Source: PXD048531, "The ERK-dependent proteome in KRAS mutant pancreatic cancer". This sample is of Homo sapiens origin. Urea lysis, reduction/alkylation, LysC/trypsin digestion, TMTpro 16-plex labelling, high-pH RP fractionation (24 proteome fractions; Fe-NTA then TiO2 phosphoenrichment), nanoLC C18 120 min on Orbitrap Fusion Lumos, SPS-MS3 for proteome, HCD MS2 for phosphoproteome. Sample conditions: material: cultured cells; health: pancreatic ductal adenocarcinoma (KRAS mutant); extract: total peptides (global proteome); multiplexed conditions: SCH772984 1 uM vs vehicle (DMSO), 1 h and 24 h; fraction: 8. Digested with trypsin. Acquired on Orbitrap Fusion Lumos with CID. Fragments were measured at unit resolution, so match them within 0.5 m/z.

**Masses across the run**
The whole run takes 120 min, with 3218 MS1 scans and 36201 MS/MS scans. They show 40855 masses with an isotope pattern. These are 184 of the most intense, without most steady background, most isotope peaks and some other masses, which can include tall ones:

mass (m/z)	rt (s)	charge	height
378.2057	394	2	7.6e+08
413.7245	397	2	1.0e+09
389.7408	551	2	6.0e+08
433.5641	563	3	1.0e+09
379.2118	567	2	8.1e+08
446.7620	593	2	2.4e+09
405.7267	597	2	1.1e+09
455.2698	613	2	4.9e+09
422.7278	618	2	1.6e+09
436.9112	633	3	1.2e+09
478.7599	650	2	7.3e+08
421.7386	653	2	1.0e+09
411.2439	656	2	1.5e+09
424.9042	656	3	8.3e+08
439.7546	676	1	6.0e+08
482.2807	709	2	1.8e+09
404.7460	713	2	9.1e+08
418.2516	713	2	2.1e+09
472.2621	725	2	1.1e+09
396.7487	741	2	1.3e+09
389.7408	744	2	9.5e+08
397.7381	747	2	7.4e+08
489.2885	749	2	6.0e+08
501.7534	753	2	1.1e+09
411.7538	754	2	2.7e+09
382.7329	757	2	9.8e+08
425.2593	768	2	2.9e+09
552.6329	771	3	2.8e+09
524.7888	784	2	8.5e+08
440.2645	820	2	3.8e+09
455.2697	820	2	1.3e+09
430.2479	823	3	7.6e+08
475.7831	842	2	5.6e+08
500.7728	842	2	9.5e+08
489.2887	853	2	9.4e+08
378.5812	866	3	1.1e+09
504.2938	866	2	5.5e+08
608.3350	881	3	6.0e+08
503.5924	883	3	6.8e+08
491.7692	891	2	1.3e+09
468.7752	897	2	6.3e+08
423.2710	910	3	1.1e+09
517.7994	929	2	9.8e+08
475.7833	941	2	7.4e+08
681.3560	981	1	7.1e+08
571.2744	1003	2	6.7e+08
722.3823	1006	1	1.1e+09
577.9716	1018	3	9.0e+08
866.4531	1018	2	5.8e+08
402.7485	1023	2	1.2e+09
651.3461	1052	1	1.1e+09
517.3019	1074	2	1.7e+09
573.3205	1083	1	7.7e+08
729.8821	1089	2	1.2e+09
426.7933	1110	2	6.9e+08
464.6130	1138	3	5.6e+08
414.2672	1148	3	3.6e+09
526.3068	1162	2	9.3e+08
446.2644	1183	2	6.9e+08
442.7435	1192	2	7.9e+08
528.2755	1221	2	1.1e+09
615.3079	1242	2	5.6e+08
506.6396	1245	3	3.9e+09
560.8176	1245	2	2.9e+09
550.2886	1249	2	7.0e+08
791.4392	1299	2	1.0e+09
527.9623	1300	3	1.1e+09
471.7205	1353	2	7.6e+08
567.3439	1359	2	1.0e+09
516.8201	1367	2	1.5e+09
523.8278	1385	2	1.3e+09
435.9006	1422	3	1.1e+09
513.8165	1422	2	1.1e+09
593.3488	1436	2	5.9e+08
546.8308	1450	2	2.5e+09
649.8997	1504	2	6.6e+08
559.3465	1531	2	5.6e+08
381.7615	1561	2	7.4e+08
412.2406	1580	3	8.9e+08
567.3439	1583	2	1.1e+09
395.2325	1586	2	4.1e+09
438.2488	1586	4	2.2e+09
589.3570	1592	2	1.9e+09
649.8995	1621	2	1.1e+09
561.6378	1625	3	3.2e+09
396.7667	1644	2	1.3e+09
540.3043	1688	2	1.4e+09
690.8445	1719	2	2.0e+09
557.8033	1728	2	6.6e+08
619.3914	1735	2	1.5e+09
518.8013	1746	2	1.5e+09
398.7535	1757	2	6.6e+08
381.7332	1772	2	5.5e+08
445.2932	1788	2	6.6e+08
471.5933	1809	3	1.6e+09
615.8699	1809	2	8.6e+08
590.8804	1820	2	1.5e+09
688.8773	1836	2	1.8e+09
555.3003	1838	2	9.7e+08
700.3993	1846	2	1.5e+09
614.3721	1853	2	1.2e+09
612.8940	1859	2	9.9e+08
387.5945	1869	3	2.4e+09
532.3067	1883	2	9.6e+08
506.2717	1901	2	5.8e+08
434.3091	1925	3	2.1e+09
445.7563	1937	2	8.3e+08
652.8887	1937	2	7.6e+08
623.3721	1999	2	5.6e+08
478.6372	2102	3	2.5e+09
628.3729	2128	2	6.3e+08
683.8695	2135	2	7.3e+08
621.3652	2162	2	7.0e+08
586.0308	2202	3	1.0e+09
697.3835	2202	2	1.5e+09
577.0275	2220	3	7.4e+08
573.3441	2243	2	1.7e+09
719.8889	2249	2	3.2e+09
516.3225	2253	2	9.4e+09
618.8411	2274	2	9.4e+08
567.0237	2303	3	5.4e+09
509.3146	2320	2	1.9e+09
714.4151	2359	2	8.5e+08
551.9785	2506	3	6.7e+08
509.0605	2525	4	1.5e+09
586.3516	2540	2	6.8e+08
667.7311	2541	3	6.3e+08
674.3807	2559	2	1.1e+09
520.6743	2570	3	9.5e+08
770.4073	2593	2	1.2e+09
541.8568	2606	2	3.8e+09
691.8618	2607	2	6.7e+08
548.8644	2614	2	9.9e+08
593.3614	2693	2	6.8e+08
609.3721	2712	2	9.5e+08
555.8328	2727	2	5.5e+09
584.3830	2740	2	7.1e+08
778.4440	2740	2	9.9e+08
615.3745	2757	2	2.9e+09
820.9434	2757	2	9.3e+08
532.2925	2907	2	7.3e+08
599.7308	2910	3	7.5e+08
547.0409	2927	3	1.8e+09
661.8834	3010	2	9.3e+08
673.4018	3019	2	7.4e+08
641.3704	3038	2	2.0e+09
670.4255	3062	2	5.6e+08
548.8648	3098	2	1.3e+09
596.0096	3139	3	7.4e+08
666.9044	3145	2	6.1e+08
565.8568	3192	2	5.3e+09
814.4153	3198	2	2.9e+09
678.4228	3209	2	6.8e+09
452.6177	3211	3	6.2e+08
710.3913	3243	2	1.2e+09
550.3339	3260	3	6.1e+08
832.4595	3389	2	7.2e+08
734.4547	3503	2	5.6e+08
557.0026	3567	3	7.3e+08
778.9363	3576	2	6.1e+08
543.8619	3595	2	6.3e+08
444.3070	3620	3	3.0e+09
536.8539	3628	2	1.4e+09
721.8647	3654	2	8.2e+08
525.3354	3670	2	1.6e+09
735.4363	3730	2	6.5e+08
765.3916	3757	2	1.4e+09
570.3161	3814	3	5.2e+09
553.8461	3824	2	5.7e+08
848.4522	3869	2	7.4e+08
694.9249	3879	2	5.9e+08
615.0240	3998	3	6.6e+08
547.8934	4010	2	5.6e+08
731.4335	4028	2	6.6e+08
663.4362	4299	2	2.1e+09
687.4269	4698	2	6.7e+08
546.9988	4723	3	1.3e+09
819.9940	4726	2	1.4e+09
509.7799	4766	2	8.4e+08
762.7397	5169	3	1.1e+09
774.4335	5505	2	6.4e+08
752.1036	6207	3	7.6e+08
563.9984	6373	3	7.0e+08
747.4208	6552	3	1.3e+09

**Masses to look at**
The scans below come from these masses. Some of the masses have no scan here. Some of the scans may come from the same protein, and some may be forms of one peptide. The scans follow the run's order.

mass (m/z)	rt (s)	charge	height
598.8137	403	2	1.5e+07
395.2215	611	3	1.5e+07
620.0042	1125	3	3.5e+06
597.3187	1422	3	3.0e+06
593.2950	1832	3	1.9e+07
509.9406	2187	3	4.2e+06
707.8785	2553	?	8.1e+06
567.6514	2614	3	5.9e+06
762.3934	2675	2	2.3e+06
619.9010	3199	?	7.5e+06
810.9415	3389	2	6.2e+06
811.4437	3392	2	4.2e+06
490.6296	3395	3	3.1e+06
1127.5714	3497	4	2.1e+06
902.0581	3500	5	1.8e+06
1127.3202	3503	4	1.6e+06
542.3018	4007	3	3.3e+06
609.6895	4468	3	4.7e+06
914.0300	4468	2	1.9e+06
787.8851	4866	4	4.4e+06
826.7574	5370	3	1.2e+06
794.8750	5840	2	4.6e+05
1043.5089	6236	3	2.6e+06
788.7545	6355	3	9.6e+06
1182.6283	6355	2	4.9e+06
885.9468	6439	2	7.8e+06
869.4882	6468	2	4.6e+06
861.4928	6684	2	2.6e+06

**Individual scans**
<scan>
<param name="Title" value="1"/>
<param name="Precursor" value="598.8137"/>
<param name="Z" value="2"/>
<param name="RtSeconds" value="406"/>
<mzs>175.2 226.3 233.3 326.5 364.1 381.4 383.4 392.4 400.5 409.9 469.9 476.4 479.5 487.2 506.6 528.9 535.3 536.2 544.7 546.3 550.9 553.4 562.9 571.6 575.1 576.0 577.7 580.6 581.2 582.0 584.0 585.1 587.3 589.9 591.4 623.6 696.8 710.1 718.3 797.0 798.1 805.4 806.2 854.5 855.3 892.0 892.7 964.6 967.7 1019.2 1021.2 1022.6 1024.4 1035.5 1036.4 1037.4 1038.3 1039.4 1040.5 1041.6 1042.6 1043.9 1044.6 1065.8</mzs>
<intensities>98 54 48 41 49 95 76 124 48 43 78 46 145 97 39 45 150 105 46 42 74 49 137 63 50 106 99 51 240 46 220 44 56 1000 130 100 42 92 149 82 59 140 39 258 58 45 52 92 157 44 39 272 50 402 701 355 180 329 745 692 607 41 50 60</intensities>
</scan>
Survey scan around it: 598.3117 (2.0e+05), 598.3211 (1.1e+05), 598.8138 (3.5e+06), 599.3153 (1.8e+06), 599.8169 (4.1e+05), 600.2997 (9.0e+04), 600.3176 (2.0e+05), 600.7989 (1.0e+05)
Explained peaks: y1+ 175.2; y4-NH3+ 383.4; b1+ 392.4; y4+ 400.5; b2+ 479.5; y5+ 487.2; p-H2O++ 589.9; b4+ 623.6; y8+ 718.3; y9+ 805.4; b7+ 854.5; b7+ iso1 855.3; b9+ 1022.6
Top candidate: [TMTpro]-SSGSSSGPAR
Est. probability: 0.99
Alternative assignments: none

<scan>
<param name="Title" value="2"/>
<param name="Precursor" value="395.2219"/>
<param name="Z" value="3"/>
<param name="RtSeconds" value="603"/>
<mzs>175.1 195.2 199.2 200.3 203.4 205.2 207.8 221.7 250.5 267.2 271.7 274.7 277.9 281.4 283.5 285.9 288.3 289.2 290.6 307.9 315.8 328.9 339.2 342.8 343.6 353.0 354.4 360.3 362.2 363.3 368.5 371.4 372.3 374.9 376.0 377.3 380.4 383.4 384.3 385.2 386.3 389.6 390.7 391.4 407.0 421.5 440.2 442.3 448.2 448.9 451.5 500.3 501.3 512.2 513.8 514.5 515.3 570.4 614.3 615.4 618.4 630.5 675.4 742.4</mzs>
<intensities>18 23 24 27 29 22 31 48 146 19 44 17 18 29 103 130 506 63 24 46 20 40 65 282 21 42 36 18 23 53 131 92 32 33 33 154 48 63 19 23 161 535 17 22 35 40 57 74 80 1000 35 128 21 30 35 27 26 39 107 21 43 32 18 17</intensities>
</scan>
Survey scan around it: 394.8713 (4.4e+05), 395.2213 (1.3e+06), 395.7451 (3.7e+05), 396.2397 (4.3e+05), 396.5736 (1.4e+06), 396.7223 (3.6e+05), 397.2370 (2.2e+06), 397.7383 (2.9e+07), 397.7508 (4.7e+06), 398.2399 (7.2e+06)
Explained peaks: b2++ or y4++ 250.5; b3++ 285.9; y2+ 288.3; b4++ 342.8; y3-NH3+ 386.3; p-H2O+++ 389.6; b1+ 442.3; b6++ 448.9; y4+ 500.3; y4+ iso1 501.3; b3+ 570.4; y5+ 614.3; y5+ iso1 615.4; y7+ 742.4
Top candidate: [TMTpro]-HGANPDLR
Est. probability: 0.99
Alternative assignments: none

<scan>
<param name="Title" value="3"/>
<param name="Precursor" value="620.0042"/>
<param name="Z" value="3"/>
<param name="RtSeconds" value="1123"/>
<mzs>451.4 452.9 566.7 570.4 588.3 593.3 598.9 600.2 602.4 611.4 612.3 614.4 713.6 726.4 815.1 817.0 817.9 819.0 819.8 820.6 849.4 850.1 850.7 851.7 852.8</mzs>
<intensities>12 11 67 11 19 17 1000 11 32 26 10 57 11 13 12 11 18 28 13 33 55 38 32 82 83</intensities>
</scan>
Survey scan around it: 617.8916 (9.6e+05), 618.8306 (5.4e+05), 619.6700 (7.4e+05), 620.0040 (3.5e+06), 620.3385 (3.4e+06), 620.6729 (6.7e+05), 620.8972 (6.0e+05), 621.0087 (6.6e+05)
Explained peaks: b7++ 566.7
Top candidate: [TMTpro]-GQREEVEQM[Oxidation]K[TMTpro]
Est. probability: 0.90
Alternative assignments: none

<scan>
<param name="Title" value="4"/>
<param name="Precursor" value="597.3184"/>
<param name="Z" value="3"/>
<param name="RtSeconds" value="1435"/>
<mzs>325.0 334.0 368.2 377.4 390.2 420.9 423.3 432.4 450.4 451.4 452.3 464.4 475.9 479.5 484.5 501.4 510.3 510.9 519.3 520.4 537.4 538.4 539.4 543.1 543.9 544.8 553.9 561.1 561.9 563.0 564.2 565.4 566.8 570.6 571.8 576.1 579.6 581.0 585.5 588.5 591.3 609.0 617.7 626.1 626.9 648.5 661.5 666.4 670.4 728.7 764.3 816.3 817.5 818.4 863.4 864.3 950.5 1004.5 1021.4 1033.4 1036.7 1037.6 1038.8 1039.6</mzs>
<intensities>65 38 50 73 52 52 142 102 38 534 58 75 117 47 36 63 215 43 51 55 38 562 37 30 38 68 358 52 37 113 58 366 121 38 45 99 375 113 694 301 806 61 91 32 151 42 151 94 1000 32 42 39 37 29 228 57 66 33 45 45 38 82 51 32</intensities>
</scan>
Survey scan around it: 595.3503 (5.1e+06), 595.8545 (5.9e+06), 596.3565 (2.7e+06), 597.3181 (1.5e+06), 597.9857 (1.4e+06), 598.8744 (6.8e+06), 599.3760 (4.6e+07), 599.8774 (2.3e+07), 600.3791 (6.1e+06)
Explained peaks: y5++ 420.9; b5-H2O++ 423.3; b5++ 432.4; y1+ 451.4; y1+ iso1 452.3; y6++ 464.4; b6++ 475.9; b7-H2O++ 510.3; b7++ 519.3; y2+ 538.4; y2+ iso1 539.4; b8-H2O++ 553.9; b8++ 563.0; p-H2O+++ 591.3; b9-H2O++ 617.7; b9++ 626.9; b10-H2O++ 661.5; y3+ 666.4; b10++ 670.4; b4+ 764.3; b5+ 863.4; b5+ iso1 864.3; b6+ 950.5; b7+ 1037.6
Top candidate: [TMTpro]-EDQSVSSSQSK[TMTpro]
Est. probability: 0.99
Alternative assignments: none

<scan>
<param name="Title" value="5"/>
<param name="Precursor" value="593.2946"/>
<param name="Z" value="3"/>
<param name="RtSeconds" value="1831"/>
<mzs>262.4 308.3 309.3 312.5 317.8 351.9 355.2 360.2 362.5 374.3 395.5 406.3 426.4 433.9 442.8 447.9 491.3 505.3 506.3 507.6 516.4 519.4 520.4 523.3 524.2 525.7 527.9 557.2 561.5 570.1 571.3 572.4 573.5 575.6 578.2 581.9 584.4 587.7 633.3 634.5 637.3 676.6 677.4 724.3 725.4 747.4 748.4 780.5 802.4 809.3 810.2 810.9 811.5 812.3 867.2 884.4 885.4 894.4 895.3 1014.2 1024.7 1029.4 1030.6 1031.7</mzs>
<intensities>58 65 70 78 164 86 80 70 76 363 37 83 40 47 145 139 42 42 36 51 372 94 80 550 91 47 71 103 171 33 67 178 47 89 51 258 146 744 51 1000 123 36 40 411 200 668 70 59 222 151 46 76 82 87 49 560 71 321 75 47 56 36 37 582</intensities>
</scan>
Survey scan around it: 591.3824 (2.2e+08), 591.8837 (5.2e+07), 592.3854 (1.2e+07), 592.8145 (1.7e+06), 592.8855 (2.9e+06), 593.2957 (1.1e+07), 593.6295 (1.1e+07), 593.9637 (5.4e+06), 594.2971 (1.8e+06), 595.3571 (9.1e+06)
Explained peaks: b3++ 317.8; b4++ 374.3; b1+ 406.3; y3+ 426.4; y7++ 442.8; b5++ 447.9; y4-H2O+ 505.3; y8++ 516.4; y4+ 523.3; y4+ iso1 524.2; b6++ 527.9; b7++ 571.3; p-H2O+++ 587.7; b3+ 634.5; y5+ 637.3; y6+ 724.3; y6+ iso1 725.4; b4+ 747.4; b4+ iso1 748.4; b11++ 802.4; y7+ 884.4; y7+ iso1 885.4; b5+ 894.4; b5+ iso1 895.3; y8+ 1031.7
Top candidate: [TMTpro]-TNNIFC[Carbamidomethyl]SNPNHR
Est. probability: 0.99
Alternative assignments: none

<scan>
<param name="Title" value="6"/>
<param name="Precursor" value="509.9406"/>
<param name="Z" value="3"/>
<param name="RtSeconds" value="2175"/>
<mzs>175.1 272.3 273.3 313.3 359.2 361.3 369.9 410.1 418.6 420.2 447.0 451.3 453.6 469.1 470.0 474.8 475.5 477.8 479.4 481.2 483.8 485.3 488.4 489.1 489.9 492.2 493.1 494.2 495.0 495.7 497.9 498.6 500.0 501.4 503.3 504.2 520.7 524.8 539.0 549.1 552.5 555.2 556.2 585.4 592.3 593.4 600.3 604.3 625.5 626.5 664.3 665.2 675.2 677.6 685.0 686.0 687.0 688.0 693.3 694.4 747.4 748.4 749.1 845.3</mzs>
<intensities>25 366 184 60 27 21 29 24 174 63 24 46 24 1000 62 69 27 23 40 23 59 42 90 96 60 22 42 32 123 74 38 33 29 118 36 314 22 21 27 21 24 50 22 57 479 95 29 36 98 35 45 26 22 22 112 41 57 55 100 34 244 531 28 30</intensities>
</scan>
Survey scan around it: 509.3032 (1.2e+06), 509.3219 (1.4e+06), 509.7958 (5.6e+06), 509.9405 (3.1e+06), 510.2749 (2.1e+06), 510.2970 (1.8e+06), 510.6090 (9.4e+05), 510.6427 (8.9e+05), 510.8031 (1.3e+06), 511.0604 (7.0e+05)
Explained peaks: y1+ 175.1; y3+ 359.2; y7++ 418.6; b1+ 420.2; y8++ 469.1; y4+ 488.4; p-H2O+++ 504.2; b3+ 592.3; b3+ iso1 593.4; y5+ 625.5; y5+ iso1 626.5; b4+ 693.3; b4+ iso1 694.4
Top candidate: [TMTpro]-DGDTPLHEALR
Est. probability: 0.99
Alternative assignments: none

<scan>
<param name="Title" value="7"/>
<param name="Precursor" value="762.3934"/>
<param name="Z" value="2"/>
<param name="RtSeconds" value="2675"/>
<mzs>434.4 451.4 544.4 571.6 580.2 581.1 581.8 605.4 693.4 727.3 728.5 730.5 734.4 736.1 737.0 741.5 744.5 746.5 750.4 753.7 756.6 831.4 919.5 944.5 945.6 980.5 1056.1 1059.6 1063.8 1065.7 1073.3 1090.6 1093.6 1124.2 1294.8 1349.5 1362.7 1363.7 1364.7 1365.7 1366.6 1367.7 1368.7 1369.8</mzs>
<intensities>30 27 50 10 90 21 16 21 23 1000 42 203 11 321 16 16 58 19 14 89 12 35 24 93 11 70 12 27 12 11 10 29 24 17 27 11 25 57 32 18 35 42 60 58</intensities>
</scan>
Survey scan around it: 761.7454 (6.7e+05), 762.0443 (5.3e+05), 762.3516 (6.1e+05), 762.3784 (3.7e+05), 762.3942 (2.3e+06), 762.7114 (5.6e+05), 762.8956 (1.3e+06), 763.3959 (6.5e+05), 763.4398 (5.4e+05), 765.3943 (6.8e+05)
Explained peaks: y4+ 544.4; b2+ 580.2; b2+ iso1 581.1; b3+ 693.4; y6-NH3+ 727.3; y6-NH3+ iso1 728.5; y6+ 744.5; p-H2O++ 753.7; y7+ 831.4; y8+ 944.5; y8+ iso1 945.6; b6+ 980.5; y9+ 1059.6; b7+ 1093.6
Top candidate: [TMTpro]-C[Carbamidomethyl]DISAEIQQR
Est. probability: 0.99
Alternative assignments: none

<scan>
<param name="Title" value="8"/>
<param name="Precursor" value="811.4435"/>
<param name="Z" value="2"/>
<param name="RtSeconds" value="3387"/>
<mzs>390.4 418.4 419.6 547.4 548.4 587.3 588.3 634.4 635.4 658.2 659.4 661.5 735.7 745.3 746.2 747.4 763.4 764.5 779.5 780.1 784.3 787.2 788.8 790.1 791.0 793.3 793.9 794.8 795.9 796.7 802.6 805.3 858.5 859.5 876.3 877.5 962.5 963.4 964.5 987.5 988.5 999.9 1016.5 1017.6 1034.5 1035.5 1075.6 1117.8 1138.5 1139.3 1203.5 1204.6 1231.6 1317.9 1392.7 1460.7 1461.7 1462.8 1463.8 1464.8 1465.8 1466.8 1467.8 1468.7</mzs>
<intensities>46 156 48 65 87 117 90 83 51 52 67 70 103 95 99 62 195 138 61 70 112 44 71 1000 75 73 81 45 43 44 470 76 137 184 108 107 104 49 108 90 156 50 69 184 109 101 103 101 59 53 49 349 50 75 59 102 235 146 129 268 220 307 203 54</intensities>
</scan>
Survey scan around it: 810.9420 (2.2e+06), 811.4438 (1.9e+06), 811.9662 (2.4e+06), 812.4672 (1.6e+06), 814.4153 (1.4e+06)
Explained peaks: a1+ 390.4; b1+ 418.4; b1+ iso1 419.6; y5+ 587.3; b3+ 634.4; y6+ 658.2; y7+ 745.3; b4+ 763.4; y8+ or b5-H2O+ 858.5; b5-NH3+ 859.5; y9+ 987.5; b7-H2O+ 1016.5; b7+ 1034.5; y11+ 1203.5
Top candidate: [TMTpro]-LSEEISAPVSER via the M+1 peak
Est. probability: 0.99
Alternative assignments: none

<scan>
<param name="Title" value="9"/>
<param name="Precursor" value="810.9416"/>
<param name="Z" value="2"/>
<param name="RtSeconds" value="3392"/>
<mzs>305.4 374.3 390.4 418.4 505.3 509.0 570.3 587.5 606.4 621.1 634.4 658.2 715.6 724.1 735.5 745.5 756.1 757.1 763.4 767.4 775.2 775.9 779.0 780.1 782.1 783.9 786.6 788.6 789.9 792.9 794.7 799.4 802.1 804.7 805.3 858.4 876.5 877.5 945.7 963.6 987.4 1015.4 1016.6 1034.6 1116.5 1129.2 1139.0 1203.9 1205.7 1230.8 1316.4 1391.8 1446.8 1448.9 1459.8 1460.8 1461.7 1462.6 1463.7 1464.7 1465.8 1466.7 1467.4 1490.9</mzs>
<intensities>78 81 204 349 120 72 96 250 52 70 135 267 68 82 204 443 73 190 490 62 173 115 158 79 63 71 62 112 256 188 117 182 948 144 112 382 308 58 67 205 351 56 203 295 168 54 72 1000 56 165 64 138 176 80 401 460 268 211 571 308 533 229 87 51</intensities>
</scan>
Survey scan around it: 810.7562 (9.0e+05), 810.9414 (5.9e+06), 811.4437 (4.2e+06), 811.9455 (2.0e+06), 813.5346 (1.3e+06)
Explained peaks: y3-NH3+ 374.3; a1+ 390.4; b1+ 418.4; b2+ 505.3; y5-NH3+ 570.3; y5+ 587.5; a3+ 606.4; b3+ 634.4; y6+ 658.2; a4+ 735.5; y7+ 745.5; b4+ 763.4; p-H2O++ 802.1; y8+ 858.4; b5+ 876.5; b5+ iso1 877.5; b6-H2O+ 945.7; b6+ 963.6; y9+ 987.4; b7-H2O+ 1016.6; b7+ 1034.6; y10+ 1116.5; y11+ 1203.9; b9+ 1230.8; b11+ 1446.8
Top candidate: [TMTpro]-LSEEISAPVSER
Est. probability: 0.99
Alternative assignments: none

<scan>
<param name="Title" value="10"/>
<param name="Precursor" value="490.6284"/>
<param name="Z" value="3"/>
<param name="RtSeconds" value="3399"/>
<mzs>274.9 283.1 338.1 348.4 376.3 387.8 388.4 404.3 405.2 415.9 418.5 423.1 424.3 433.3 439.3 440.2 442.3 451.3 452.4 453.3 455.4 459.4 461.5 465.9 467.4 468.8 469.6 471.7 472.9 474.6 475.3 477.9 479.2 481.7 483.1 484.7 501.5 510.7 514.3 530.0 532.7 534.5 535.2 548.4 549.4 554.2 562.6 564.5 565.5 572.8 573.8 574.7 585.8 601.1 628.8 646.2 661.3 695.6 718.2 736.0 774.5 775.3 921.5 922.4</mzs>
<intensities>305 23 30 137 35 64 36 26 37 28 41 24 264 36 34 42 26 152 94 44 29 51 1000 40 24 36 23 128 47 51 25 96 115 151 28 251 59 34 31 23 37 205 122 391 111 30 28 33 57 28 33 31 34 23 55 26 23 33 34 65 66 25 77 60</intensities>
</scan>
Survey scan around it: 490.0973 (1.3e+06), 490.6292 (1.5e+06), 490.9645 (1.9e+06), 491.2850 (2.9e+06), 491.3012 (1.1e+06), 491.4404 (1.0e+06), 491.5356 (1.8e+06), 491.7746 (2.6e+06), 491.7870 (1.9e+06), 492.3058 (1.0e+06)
Explained peaks: b2++ or y2++ 274.9; b3++ 348.4; b4++ 405.2; y1-H2O+ 433.3; y1+ 451.3; y5++ or b5++ 461.5; p-H2O+++ 484.7; y2+ or b2+ 548.4
Top candidate: [TMTpro]-SRM[Oxidation]NLPK[TMTpro]
Est. probability: 0.35
Alternative assignments: none

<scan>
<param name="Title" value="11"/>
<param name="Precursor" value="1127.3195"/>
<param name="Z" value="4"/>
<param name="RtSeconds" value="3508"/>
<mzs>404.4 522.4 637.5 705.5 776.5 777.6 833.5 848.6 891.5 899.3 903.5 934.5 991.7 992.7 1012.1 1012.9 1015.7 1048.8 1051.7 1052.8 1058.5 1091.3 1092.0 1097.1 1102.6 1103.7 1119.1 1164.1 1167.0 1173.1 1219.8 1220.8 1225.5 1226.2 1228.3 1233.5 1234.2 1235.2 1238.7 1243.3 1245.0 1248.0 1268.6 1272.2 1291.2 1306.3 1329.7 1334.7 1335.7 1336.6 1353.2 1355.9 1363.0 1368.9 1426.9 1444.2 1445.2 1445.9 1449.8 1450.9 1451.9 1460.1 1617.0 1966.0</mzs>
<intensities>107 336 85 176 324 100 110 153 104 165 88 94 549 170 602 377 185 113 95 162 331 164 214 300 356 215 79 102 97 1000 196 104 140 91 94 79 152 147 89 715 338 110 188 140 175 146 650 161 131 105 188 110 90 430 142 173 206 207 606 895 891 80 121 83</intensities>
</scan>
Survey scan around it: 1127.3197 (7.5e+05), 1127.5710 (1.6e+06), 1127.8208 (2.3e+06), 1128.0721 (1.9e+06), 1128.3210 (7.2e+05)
Explained peaks: b1+ 404.4; y2+ 522.4; y3+ 637.5; b4+ 705.5; b5+ 776.5; b5+ iso1 777.6; b6+ 833.5; y15+++ 891.5; y10++ 899.3; y16+++ 934.5; y6+ 991.7; y6+ iso1 992.7; y12++ 1012.1; y19+++ 1058.5; y22+++ 1164.1; y24+++ 1225.5; y13++ 1228.3; b18-H2O++ 1233.5; b26+++ 1248.0; b19++ 1291.2; b11+ 1334.7; b11+ iso1 1335.7; b20++ 1355.9
Top candidate: [TMTpro]-VSTLAGPSSDDENEEESK[TMTpro]PEK[TMTpro]EDEPQEDAK[TMTpro]
Est. probability: 0.99
Alternative assignments: none

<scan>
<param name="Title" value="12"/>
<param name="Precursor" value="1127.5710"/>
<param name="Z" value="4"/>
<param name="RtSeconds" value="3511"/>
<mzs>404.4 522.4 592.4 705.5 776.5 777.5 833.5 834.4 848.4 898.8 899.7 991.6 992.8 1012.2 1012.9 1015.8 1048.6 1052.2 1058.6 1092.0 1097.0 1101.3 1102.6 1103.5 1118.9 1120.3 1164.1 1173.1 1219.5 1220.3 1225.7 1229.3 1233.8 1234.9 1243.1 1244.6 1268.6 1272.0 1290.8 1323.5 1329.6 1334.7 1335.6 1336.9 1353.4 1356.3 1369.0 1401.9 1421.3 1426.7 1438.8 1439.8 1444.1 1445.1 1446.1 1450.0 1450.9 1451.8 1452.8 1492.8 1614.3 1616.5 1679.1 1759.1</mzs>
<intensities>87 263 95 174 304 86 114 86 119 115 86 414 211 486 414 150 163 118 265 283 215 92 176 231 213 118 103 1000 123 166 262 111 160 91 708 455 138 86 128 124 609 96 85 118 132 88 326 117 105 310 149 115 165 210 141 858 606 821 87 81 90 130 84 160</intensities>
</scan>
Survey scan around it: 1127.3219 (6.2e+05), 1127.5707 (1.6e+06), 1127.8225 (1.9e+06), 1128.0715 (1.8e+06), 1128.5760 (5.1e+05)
Explained peaks: b1+ 404.4; y2+ 522.4; b3+ 592.4; b4+ 705.5; b5+ 776.5; b5+ iso1 777.5; b6+ 833.5; y6+ 991.6; y12++ 1012.2; b21+++ 1048.6; y7-H2O+ 1102.6; y7-NH3+ 1103.5; y22+++ 1164.1; b18-H2O++ 1233.8; b18++ 1243.1; y25+++ 1244.6; y14++ 1272.0; b11+ 1334.7; b11+ iso1 1335.6
Top candidate: [TMTpro]-VSTLAGPSSDDENEEESK[TMTpro]PEK[TMTpro]EDEPQEDAK[TMTpro] via the M+1 peak
Est. probability: 0.70
Alternative assignments: [TMTpro]-VSTLAGPSSDDEN[Deamidated]EEESK[TMTpro]PEK[TMTpro]EDEPQEDAK[TMTpro], probability 0.15

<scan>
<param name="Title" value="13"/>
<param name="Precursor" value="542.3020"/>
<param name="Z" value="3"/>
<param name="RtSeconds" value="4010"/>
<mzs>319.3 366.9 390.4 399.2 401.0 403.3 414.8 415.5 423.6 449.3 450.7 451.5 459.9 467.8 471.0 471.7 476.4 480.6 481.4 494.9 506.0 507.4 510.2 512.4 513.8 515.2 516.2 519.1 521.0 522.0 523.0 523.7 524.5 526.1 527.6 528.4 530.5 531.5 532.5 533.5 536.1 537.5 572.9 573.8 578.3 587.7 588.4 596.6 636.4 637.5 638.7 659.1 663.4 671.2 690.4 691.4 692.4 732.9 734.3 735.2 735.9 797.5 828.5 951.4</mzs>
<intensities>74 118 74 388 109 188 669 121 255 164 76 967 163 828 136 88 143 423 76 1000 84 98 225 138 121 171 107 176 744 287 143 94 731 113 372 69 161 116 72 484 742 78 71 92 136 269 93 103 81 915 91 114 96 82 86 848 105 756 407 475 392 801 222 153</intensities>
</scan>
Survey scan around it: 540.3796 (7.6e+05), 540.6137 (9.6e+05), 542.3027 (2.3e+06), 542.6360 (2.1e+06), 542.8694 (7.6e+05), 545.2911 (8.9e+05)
Explained peaks: y2++ 319.3; b4++ 414.8; y1+ 451.5; y4++ 467.8; b5++ 494.9; y5++ 524.5; b2+ 578.3; y2+ 637.5; y2+ iso1 638.7; a3+ 663.4; b3+ 691.4; b3+ iso1 692.4; y3+ 797.5; b4+ 828.5
Top candidate: [TMTpro]-SWIHC[Carbamidomethyl]WK[TMTpro]
Est. probability: 0.99
Alternative assignments: none

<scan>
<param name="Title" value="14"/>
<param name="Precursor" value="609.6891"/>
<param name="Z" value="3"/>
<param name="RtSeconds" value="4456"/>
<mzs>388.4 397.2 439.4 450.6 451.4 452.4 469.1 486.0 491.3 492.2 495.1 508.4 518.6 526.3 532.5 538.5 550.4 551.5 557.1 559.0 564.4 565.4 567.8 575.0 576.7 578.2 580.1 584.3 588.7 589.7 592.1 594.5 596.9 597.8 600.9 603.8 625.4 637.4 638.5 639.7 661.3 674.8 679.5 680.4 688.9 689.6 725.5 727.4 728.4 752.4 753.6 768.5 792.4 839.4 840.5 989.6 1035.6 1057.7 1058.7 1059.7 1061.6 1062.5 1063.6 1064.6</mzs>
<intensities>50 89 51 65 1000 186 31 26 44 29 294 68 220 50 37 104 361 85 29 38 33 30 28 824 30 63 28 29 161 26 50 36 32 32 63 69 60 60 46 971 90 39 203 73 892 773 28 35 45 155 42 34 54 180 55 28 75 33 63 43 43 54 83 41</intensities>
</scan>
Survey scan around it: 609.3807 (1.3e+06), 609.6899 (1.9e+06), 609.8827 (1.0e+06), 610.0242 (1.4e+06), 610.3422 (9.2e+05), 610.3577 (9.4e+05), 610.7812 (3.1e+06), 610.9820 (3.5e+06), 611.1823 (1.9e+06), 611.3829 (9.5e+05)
Explained peaks: y1+ 451.4; y1+ iso1 452.4; y6++ 495.1; b7++ 518.6; y2-H2O+ 532.5; y7++ 538.5; y2+ 550.4; y2+ iso1 551.5; b8++ 575.0; b9++ 639.7; y3+ 679.5; y3+ iso1 680.4; b10++ 688.9; b4+ 752.4; b4+ iso1 753.6; b5+ 839.4; b5+ iso1 840.5; b7+ 1035.6
Top candidate: [TMTpro]-SC[Carbamidomethyl]SISPVLEVK[TMTpro]
Est. probability: 0.99
Alternative assignments: none

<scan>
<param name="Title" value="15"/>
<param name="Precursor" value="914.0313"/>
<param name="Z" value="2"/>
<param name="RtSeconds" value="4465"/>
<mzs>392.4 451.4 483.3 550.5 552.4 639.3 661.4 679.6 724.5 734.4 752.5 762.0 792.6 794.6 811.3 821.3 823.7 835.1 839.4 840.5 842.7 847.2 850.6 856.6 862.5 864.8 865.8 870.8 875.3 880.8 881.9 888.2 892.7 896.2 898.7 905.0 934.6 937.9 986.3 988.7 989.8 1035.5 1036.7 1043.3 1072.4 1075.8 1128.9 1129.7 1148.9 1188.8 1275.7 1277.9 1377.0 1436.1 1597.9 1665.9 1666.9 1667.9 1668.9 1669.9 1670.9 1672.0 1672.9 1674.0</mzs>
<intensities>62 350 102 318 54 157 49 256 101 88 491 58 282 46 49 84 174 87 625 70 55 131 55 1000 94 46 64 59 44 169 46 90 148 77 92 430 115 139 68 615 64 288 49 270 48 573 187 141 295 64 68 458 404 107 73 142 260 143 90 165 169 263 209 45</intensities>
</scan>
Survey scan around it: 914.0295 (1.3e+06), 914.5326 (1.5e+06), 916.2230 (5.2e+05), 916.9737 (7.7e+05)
Same neutral mass as scan 14, at another charge and at about the same time. The peaks in common include scan 14's b4+, b5+, b7+, y1+, y2+ and y3+.
Explained peaks: b1+ 392.4; y1+ 451.4; y2+ 550.5; b2+ 552.4; b3+ 639.3; y3-H2O+ 661.4; y3+ 679.6; a4+ 724.5; b4-H2O+ 734.4; b4+ 752.5; y4+ 792.6; b5+ 839.4; b5+ iso1 840.5; p-H2O++ 905.0; y6+ 988.7; y6+ iso1 989.8; b7+ 1035.5; b7+ iso1 1036.7; y7+ 1075.8; b8+ 1148.9; y8+ 1188.8; y9+ 1275.7; b9+ 1277.9; b10+ 1377.0; y10+ 1436.1
Top candidate: [TMTpro]-SC[Carbamidomethyl]SISPVLEVK[TMTpro]
Est. probability: 0.99
Alternative assignments: none

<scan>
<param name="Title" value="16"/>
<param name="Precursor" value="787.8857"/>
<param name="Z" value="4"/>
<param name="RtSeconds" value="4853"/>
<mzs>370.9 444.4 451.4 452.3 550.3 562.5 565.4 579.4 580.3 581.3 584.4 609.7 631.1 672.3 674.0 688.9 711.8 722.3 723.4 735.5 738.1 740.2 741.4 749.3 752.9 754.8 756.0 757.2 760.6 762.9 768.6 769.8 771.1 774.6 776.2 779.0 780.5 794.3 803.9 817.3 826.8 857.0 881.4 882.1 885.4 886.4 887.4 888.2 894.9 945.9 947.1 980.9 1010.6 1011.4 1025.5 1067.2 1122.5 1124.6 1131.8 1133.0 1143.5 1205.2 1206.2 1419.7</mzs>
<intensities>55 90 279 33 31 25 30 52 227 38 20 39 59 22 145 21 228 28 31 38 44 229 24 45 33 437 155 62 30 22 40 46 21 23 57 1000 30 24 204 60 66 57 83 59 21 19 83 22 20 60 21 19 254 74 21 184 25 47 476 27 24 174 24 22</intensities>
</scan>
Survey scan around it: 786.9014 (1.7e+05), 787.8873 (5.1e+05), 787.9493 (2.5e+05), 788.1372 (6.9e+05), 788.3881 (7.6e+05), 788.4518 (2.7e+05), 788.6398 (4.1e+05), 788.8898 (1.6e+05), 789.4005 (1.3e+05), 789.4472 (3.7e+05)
Explained peaks: y4++ 444.4; y1+ 451.4; y1+ iso1 452.3; y2+ 580.3; y2+ iso1 581.3; y3-H2O+ 722.3; y3-NH3+ 723.4; y3+ 740.2; y3+ iso1 741.4; b10++ 817.3; b11++ 881.4; y4+ 887.4; y4+ iso1 888.2; b12++ 945.9; b13++ 1010.6; b14++ 1067.2; b15++ 1131.8; b16++ 1205.2
Top candidate: [TMTpro]-C[Carbamidomethyl]QLLQQHEEYQEELEFC[Carbamidomethyl]EK[TMTpro]
Est. probability: 0.99
Alternative assignments: none

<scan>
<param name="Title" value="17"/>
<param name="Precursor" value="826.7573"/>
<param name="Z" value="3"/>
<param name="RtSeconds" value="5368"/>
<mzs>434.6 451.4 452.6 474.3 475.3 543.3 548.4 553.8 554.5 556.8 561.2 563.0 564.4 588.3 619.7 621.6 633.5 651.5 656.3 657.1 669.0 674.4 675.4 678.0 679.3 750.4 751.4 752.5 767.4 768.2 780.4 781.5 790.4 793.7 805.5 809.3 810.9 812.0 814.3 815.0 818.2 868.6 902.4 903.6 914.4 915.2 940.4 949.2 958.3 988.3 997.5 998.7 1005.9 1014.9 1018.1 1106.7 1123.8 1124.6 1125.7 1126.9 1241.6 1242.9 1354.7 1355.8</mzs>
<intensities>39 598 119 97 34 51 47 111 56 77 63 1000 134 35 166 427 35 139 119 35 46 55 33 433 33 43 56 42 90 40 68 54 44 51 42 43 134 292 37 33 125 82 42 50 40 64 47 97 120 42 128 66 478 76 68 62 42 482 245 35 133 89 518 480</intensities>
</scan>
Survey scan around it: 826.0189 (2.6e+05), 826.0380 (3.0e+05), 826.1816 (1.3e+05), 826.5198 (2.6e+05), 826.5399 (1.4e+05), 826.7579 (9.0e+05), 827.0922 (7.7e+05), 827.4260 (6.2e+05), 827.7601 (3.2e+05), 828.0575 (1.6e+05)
Explained peaks: y1+ 451.4; y7++ 563.0; y2+ 564.4; y8++ 619.7; b8++ 621.6; y3-H2O+ 633.5; y3+ 651.5; b9-H2O++ 669.0; b9++ 678.0; b4+ 767.4; b4+ iso1 768.2; y4+ 780.4; b5+ 868.6; b14-H2O++ 949.2; b14++ 958.3; y15++ 1005.9; y7+ 1124.6; y7+ iso1 1125.7; b8+ 1241.6; b9+ 1354.7; b9+ iso1 1355.8
Top candidate: [TMTpro]-YADLTEDQ[Deamidated]LPSC[Carbamidomethyl]ESLK[TMTpro]
Est. probability: 0.98
Alternative assignments: none

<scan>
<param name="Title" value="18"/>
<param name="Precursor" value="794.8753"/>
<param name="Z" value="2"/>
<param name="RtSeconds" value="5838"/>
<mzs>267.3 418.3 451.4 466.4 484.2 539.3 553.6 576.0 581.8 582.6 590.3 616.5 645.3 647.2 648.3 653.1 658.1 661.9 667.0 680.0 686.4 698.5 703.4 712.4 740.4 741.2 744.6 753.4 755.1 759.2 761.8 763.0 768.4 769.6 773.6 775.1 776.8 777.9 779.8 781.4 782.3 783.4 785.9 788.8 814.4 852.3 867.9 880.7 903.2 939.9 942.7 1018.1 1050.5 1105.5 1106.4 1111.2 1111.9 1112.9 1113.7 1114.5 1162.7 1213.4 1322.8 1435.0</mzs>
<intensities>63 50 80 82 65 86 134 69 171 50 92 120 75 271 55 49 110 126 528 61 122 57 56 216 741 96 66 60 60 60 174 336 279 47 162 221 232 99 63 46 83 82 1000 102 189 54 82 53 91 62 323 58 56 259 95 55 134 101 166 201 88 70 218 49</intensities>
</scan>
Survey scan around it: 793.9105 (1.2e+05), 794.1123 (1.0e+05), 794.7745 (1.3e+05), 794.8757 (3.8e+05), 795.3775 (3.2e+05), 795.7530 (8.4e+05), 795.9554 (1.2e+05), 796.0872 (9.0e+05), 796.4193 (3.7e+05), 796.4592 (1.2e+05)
Explained peaks: y2+ 267.3; y4+ 484.2; b2+ 539.3; y5+ 647.2; y5+ iso1 648.3; b3+ 686.4; y6+ 775.1; p-H2O++ 785.9; b4+ 814.4; y7+ 903.2; b5+ 942.7; y8+ 1050.5; b6+ 1105.5; b6+ iso1 1106.4; b7+ 1162.7; y9+ 1213.4; b8+ 1322.8
Top candidate: [TMTpro]-AYFQQYGC[Carbamidomethyl]TF
Est. probability: 0.99
Alternative assignments: none

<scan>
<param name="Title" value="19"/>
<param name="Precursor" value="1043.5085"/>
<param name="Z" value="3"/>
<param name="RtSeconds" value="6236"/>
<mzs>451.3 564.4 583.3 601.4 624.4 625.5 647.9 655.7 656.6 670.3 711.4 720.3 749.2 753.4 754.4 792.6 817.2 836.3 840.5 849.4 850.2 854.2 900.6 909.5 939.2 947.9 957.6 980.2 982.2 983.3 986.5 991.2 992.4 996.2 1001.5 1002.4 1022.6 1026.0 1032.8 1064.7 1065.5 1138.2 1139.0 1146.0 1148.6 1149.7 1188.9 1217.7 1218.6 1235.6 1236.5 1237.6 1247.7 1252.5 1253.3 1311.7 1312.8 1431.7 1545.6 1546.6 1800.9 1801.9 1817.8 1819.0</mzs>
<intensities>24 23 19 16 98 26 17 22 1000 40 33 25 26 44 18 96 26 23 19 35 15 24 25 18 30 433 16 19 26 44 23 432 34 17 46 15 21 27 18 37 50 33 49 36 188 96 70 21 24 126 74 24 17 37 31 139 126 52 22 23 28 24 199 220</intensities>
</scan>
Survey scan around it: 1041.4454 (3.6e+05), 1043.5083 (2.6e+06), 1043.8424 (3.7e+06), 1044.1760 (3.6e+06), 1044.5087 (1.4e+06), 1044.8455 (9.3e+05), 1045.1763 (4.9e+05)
Explained peaks: y1+ 451.3; y2+ 564.4; y8++ 656.6; y3+ 711.4; b6+ 753.4; b6+ iso1 754.4; y11++ 792.6; b14++ 817.2; y4+ 840.5; y12++ 849.4; b16-H2O++ 900.6; y14++ or y22+++ 947.9; y15-H2O++ 982.2; y15++ 991.2; b8+ 1001.5; b8+ iso1 1002.4; y16++ 1064.7; y17++ 1138.2; b9+ 1148.6; b9+ iso1 1149.7; b10-NH3+ 1218.6; b10+ 1235.6; b10+ iso1 1236.5; y19++ 1252.5; y8+ 1311.7; y8+ iso1 1312.8; b12+ 1431.7; b13+ 1545.6; b13+ iso1 1546.6; b16-NH3+ 1800.9; b16-NH3+ iso1 1801.9; b16+ 1817.8; b16+ iso1 1819.0
Top candidate: [Acetyl]-MNHTVQTFFSPVNSGQPPNYEM[Oxidation]LK[TMTpro]
Est. probability: 0.99
Alternative assignments: none

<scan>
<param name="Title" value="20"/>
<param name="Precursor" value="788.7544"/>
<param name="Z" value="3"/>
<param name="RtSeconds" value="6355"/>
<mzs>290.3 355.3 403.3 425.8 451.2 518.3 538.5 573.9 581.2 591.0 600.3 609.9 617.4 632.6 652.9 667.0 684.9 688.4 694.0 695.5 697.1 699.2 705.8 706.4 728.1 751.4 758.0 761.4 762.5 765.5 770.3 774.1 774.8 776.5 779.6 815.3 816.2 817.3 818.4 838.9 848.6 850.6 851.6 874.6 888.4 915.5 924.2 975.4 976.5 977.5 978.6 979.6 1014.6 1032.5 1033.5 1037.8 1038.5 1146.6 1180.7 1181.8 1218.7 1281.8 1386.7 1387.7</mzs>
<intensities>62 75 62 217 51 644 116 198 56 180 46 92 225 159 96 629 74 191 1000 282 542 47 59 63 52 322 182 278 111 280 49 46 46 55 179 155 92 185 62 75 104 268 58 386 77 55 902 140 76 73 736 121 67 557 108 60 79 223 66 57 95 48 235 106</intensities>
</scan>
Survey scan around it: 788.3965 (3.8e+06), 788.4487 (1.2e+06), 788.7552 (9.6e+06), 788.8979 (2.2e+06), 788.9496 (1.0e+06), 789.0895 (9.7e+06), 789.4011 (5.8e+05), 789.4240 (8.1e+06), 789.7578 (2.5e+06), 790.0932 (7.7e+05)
Explained peaks: y2+ 290.3; y3+ 403.3; b5++ 425.8; y4+ 518.3; b7++ 538.5; b8++ 573.9; y11++ 609.9; y5+ 617.4; b9++ 667.0; y13-H2O++ 684.9; y6+ 688.4; y13++ 694.0; b10++ 695.5; b4+ 751.4; y14++ 758.0; b12-H2O++ 765.5; y7+ 817.3; y7+ iso1 818.4; b13++ 838.9; b5+ 850.6; b5+ iso1 851.6; b14++ 874.6; y8+ 888.4; b15++ 924.2; y9+ 975.4; y9+ iso1 976.5; b6+ 978.6; b6+ iso1 979.6; y10-H2O+ 1014.6; y10+ 1032.5; y10+ iso1 1033.5; b8+ 1146.6; y11+ 1218.7; y13+ 1386.7; y13+ iso1 1387.7
Top candidate: [TMTpro]-YLLGVQPAWGSAEAVDIDR
Est. probability: 0.99
Alternative assignments: none

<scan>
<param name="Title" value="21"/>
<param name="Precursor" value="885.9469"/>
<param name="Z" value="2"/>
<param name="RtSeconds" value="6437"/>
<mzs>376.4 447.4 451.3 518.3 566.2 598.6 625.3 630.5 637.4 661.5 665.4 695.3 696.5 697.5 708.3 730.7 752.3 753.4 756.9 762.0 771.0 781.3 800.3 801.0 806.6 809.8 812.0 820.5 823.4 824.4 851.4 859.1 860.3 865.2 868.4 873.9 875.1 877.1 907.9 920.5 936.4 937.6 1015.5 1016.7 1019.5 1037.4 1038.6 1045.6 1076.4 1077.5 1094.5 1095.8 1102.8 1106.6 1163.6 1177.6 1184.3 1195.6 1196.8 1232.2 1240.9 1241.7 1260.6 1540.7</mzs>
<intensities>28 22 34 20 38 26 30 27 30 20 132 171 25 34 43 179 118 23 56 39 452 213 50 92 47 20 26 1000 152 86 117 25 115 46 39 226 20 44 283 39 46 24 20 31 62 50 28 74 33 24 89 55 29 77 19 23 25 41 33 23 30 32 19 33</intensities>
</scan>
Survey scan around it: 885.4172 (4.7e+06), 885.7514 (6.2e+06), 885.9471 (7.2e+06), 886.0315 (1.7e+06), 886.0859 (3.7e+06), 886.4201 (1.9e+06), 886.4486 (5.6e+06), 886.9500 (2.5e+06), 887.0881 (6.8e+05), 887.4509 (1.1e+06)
Explained peaks: b1+ 376.4; b2+ 447.4; b3+ 518.3; a4+ 637.4; b4+ 665.4; b5+ 752.3; b5+ iso1 753.4; y7+ 851.4; p-H2O++ 877.1; b7+ 920.5; y9+ 1019.5; y10+ 1106.6; b9+ 1163.6; b10-H2O+ 1260.6; b12+ 1540.7
Top candidate: [TMTpro]-AAAFSPADQDDFVI
Est. probability: 0.90
Alternative assignments: none

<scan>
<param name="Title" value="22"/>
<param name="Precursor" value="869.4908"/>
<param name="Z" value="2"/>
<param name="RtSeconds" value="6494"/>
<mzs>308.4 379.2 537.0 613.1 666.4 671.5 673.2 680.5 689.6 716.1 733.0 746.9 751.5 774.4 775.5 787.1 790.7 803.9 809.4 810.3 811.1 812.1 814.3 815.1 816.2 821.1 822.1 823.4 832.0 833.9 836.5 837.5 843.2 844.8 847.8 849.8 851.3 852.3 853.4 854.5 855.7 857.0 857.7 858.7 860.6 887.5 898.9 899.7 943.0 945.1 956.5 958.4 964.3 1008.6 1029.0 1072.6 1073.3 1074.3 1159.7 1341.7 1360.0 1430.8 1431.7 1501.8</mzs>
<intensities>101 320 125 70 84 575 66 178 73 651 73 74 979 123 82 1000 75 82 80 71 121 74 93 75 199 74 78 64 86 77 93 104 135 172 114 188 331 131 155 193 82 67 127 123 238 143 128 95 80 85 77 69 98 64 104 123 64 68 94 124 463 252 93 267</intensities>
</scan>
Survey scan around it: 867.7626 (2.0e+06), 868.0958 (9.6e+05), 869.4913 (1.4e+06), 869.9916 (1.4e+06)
Explained peaks: y4+ 379.2; y7+ 666.4; b5+ 774.4; y9+ 851.3; y9+ iso1 852.3; p-H2O++ 860.6; b6+ 887.5; y10+ 964.3; b8+ 1072.6; b9+ 1159.7; b11-H2O+ 1341.7; b11+ 1360.0; b12+ 1430.8; b12+ iso1 1431.7; b13+ 1501.8
Top candidate: [TMTpro]-VLGSILNASTVAAAM[Oxidation]
Est. probability: 0.99
Alternative assignments: none

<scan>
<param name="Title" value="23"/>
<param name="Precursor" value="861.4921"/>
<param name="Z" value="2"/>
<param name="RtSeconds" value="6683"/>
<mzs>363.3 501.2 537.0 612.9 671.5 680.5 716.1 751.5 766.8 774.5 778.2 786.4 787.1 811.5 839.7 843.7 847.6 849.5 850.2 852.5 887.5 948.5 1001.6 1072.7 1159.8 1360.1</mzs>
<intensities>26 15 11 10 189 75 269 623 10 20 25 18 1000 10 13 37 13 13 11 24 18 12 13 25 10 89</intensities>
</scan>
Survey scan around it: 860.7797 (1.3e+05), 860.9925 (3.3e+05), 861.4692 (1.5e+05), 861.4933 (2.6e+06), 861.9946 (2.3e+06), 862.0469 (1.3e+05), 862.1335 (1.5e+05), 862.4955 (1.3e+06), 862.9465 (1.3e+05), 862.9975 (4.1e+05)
Relative to scan 22, this peptide measures about 16.00 Da lighter. The peaks in common include that scan's b5+, b8+ and b11+. Shifted by that mass: that scan's y4+ to 363.3.
Explained peaks: y4+ 363.3; b5+ 774.5; p-H2O++ 852.5; b8+ 1072.7; b11+ 1360.1
Top candidate: [TMTpro]-VLGSILNASTVAAAM
Est. probability: 0.90
Alternative assignments: none

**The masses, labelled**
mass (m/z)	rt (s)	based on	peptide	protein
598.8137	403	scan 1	[TMTpro]-SSGSSSGPAR	ZNF318
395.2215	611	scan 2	[TMTpro]-HGANPDLR	HECTD1
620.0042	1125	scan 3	[TMTpro]-GQREEVEQM[Oxidation]K[TMTpro]	HSPBP1
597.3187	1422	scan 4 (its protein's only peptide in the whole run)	[TMTpro]-EDQSVSSSQSK[TMTpro]	ARHGAP32 (rests on one peptide)
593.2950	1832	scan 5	[TMTpro]-TNNIFC[Carbamidomethyl]SNPNHR	PML
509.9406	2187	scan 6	[TMTpro]-DGDTPLHEALR	MIB1
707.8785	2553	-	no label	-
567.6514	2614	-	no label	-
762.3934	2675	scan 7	[TMTpro]-C[Carbamidomethyl]DISAEIQQR	PML
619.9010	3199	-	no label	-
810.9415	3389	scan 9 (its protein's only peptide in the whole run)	[TMTpro]-LSEEISAPVSER	TMEM35B (rests on one peptide)
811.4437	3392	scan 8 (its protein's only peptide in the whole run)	[TMTpro]-LSEEISAPVSER via the M+1 peak	TMEM35B (rests on one peptide)
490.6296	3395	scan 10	[TMTpro]-SRM[Oxidation]NLPK[TMTpro] (only a guess)	COG2, if the peptide is right
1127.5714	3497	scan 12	[TMTpro]-VSTLAGPSSDDENEEESK[TMTpro]PEK[TMTpro]EDEPQEDAK[TMTpro] via the M+1 peak (uncertain)	HECTD1
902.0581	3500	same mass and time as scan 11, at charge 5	[TMTpro]-VSTLAGPSSDDENEEESK[TMTpro]PEK[TMTpro]EDEPQEDAK[TMTpro]	HECTD1
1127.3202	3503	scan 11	[TMTpro]-VSTLAGPSSDDENEEESK[TMTpro]PEK[TMTpro]EDEPQEDAK[TMTpro]	HECTD1
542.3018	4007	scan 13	[TMTpro]-SWIHC[Carbamidomethyl]WK[TMTpro]	MTCH1
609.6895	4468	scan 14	[TMTpro]-SC[Carbamidomethyl]SISPVLEVK[TMTpro]	SH3BP4
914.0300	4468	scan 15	[TMTpro]-SC[Carbamidomethyl]SISPVLEVK[TMTpro]	SH3BP4
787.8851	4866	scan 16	[TMTpro]-C[Carbamidomethyl]QLLQQHEEYQEELEFC[Carbamidomethyl]EK[TMTpro]	HSPBP1
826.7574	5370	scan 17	[TMTpro]-YADLTEDQ[Deamidated]LPSC[Carbamidomethyl]ESLK[TMTpro]	PGAM1
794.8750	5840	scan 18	[TMTpro]-AYFQQYGC[Carbamidomethyl]TF	GFUS
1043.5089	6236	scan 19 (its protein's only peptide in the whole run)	[Acetyl]-MNHTVQTFFSPVNSGQPPNYEM[Oxidation]LK[TMTpro]	IFITM3 (or a close relative) (rests on one peptide)
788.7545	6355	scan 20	[TMTpro]-YLLGVQPAWGSAEAVDIDR	PMPCA
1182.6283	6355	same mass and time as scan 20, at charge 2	[TMTpro]-YLLGVQPAWGSAEAVDIDR	PMPCA
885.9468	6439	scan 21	[TMTpro]-AAAFSPADQDDFVI	SH3BP4
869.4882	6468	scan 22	[TMTpro]-VLGSILNASTVAAAM[Oxidation]	RO60
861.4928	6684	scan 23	[TMTpro]-VLGSILNASTVAAAM	RO60

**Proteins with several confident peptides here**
- Scans 2, 11 and 12: 2 peptides of E3 ubiquitin-protein ligase HECTD1 (HECTD1, Q9ULT8). These scans cover residues 449-456 and 624-653 of its 2610 residues.
- Scans 3 and 16: 2 peptides of Hsp70-binding protein 1 (HSPBP1, Q9NZL4). These scans cover residues 85-94 and 325-343 of its 359 residues.
- Scans 5 and 7: 2 peptides of Protein PML (PML, P29590). These scans cover residues 184-195 and 227-236 of its 882 residues.
- Scans 14, 15 and 21: 2 peptides of SH3 domain-binding protein 4 (SH3BP4, Q9P0V3). These scans cover residues 371-381 and 950-963 of its 963 residues.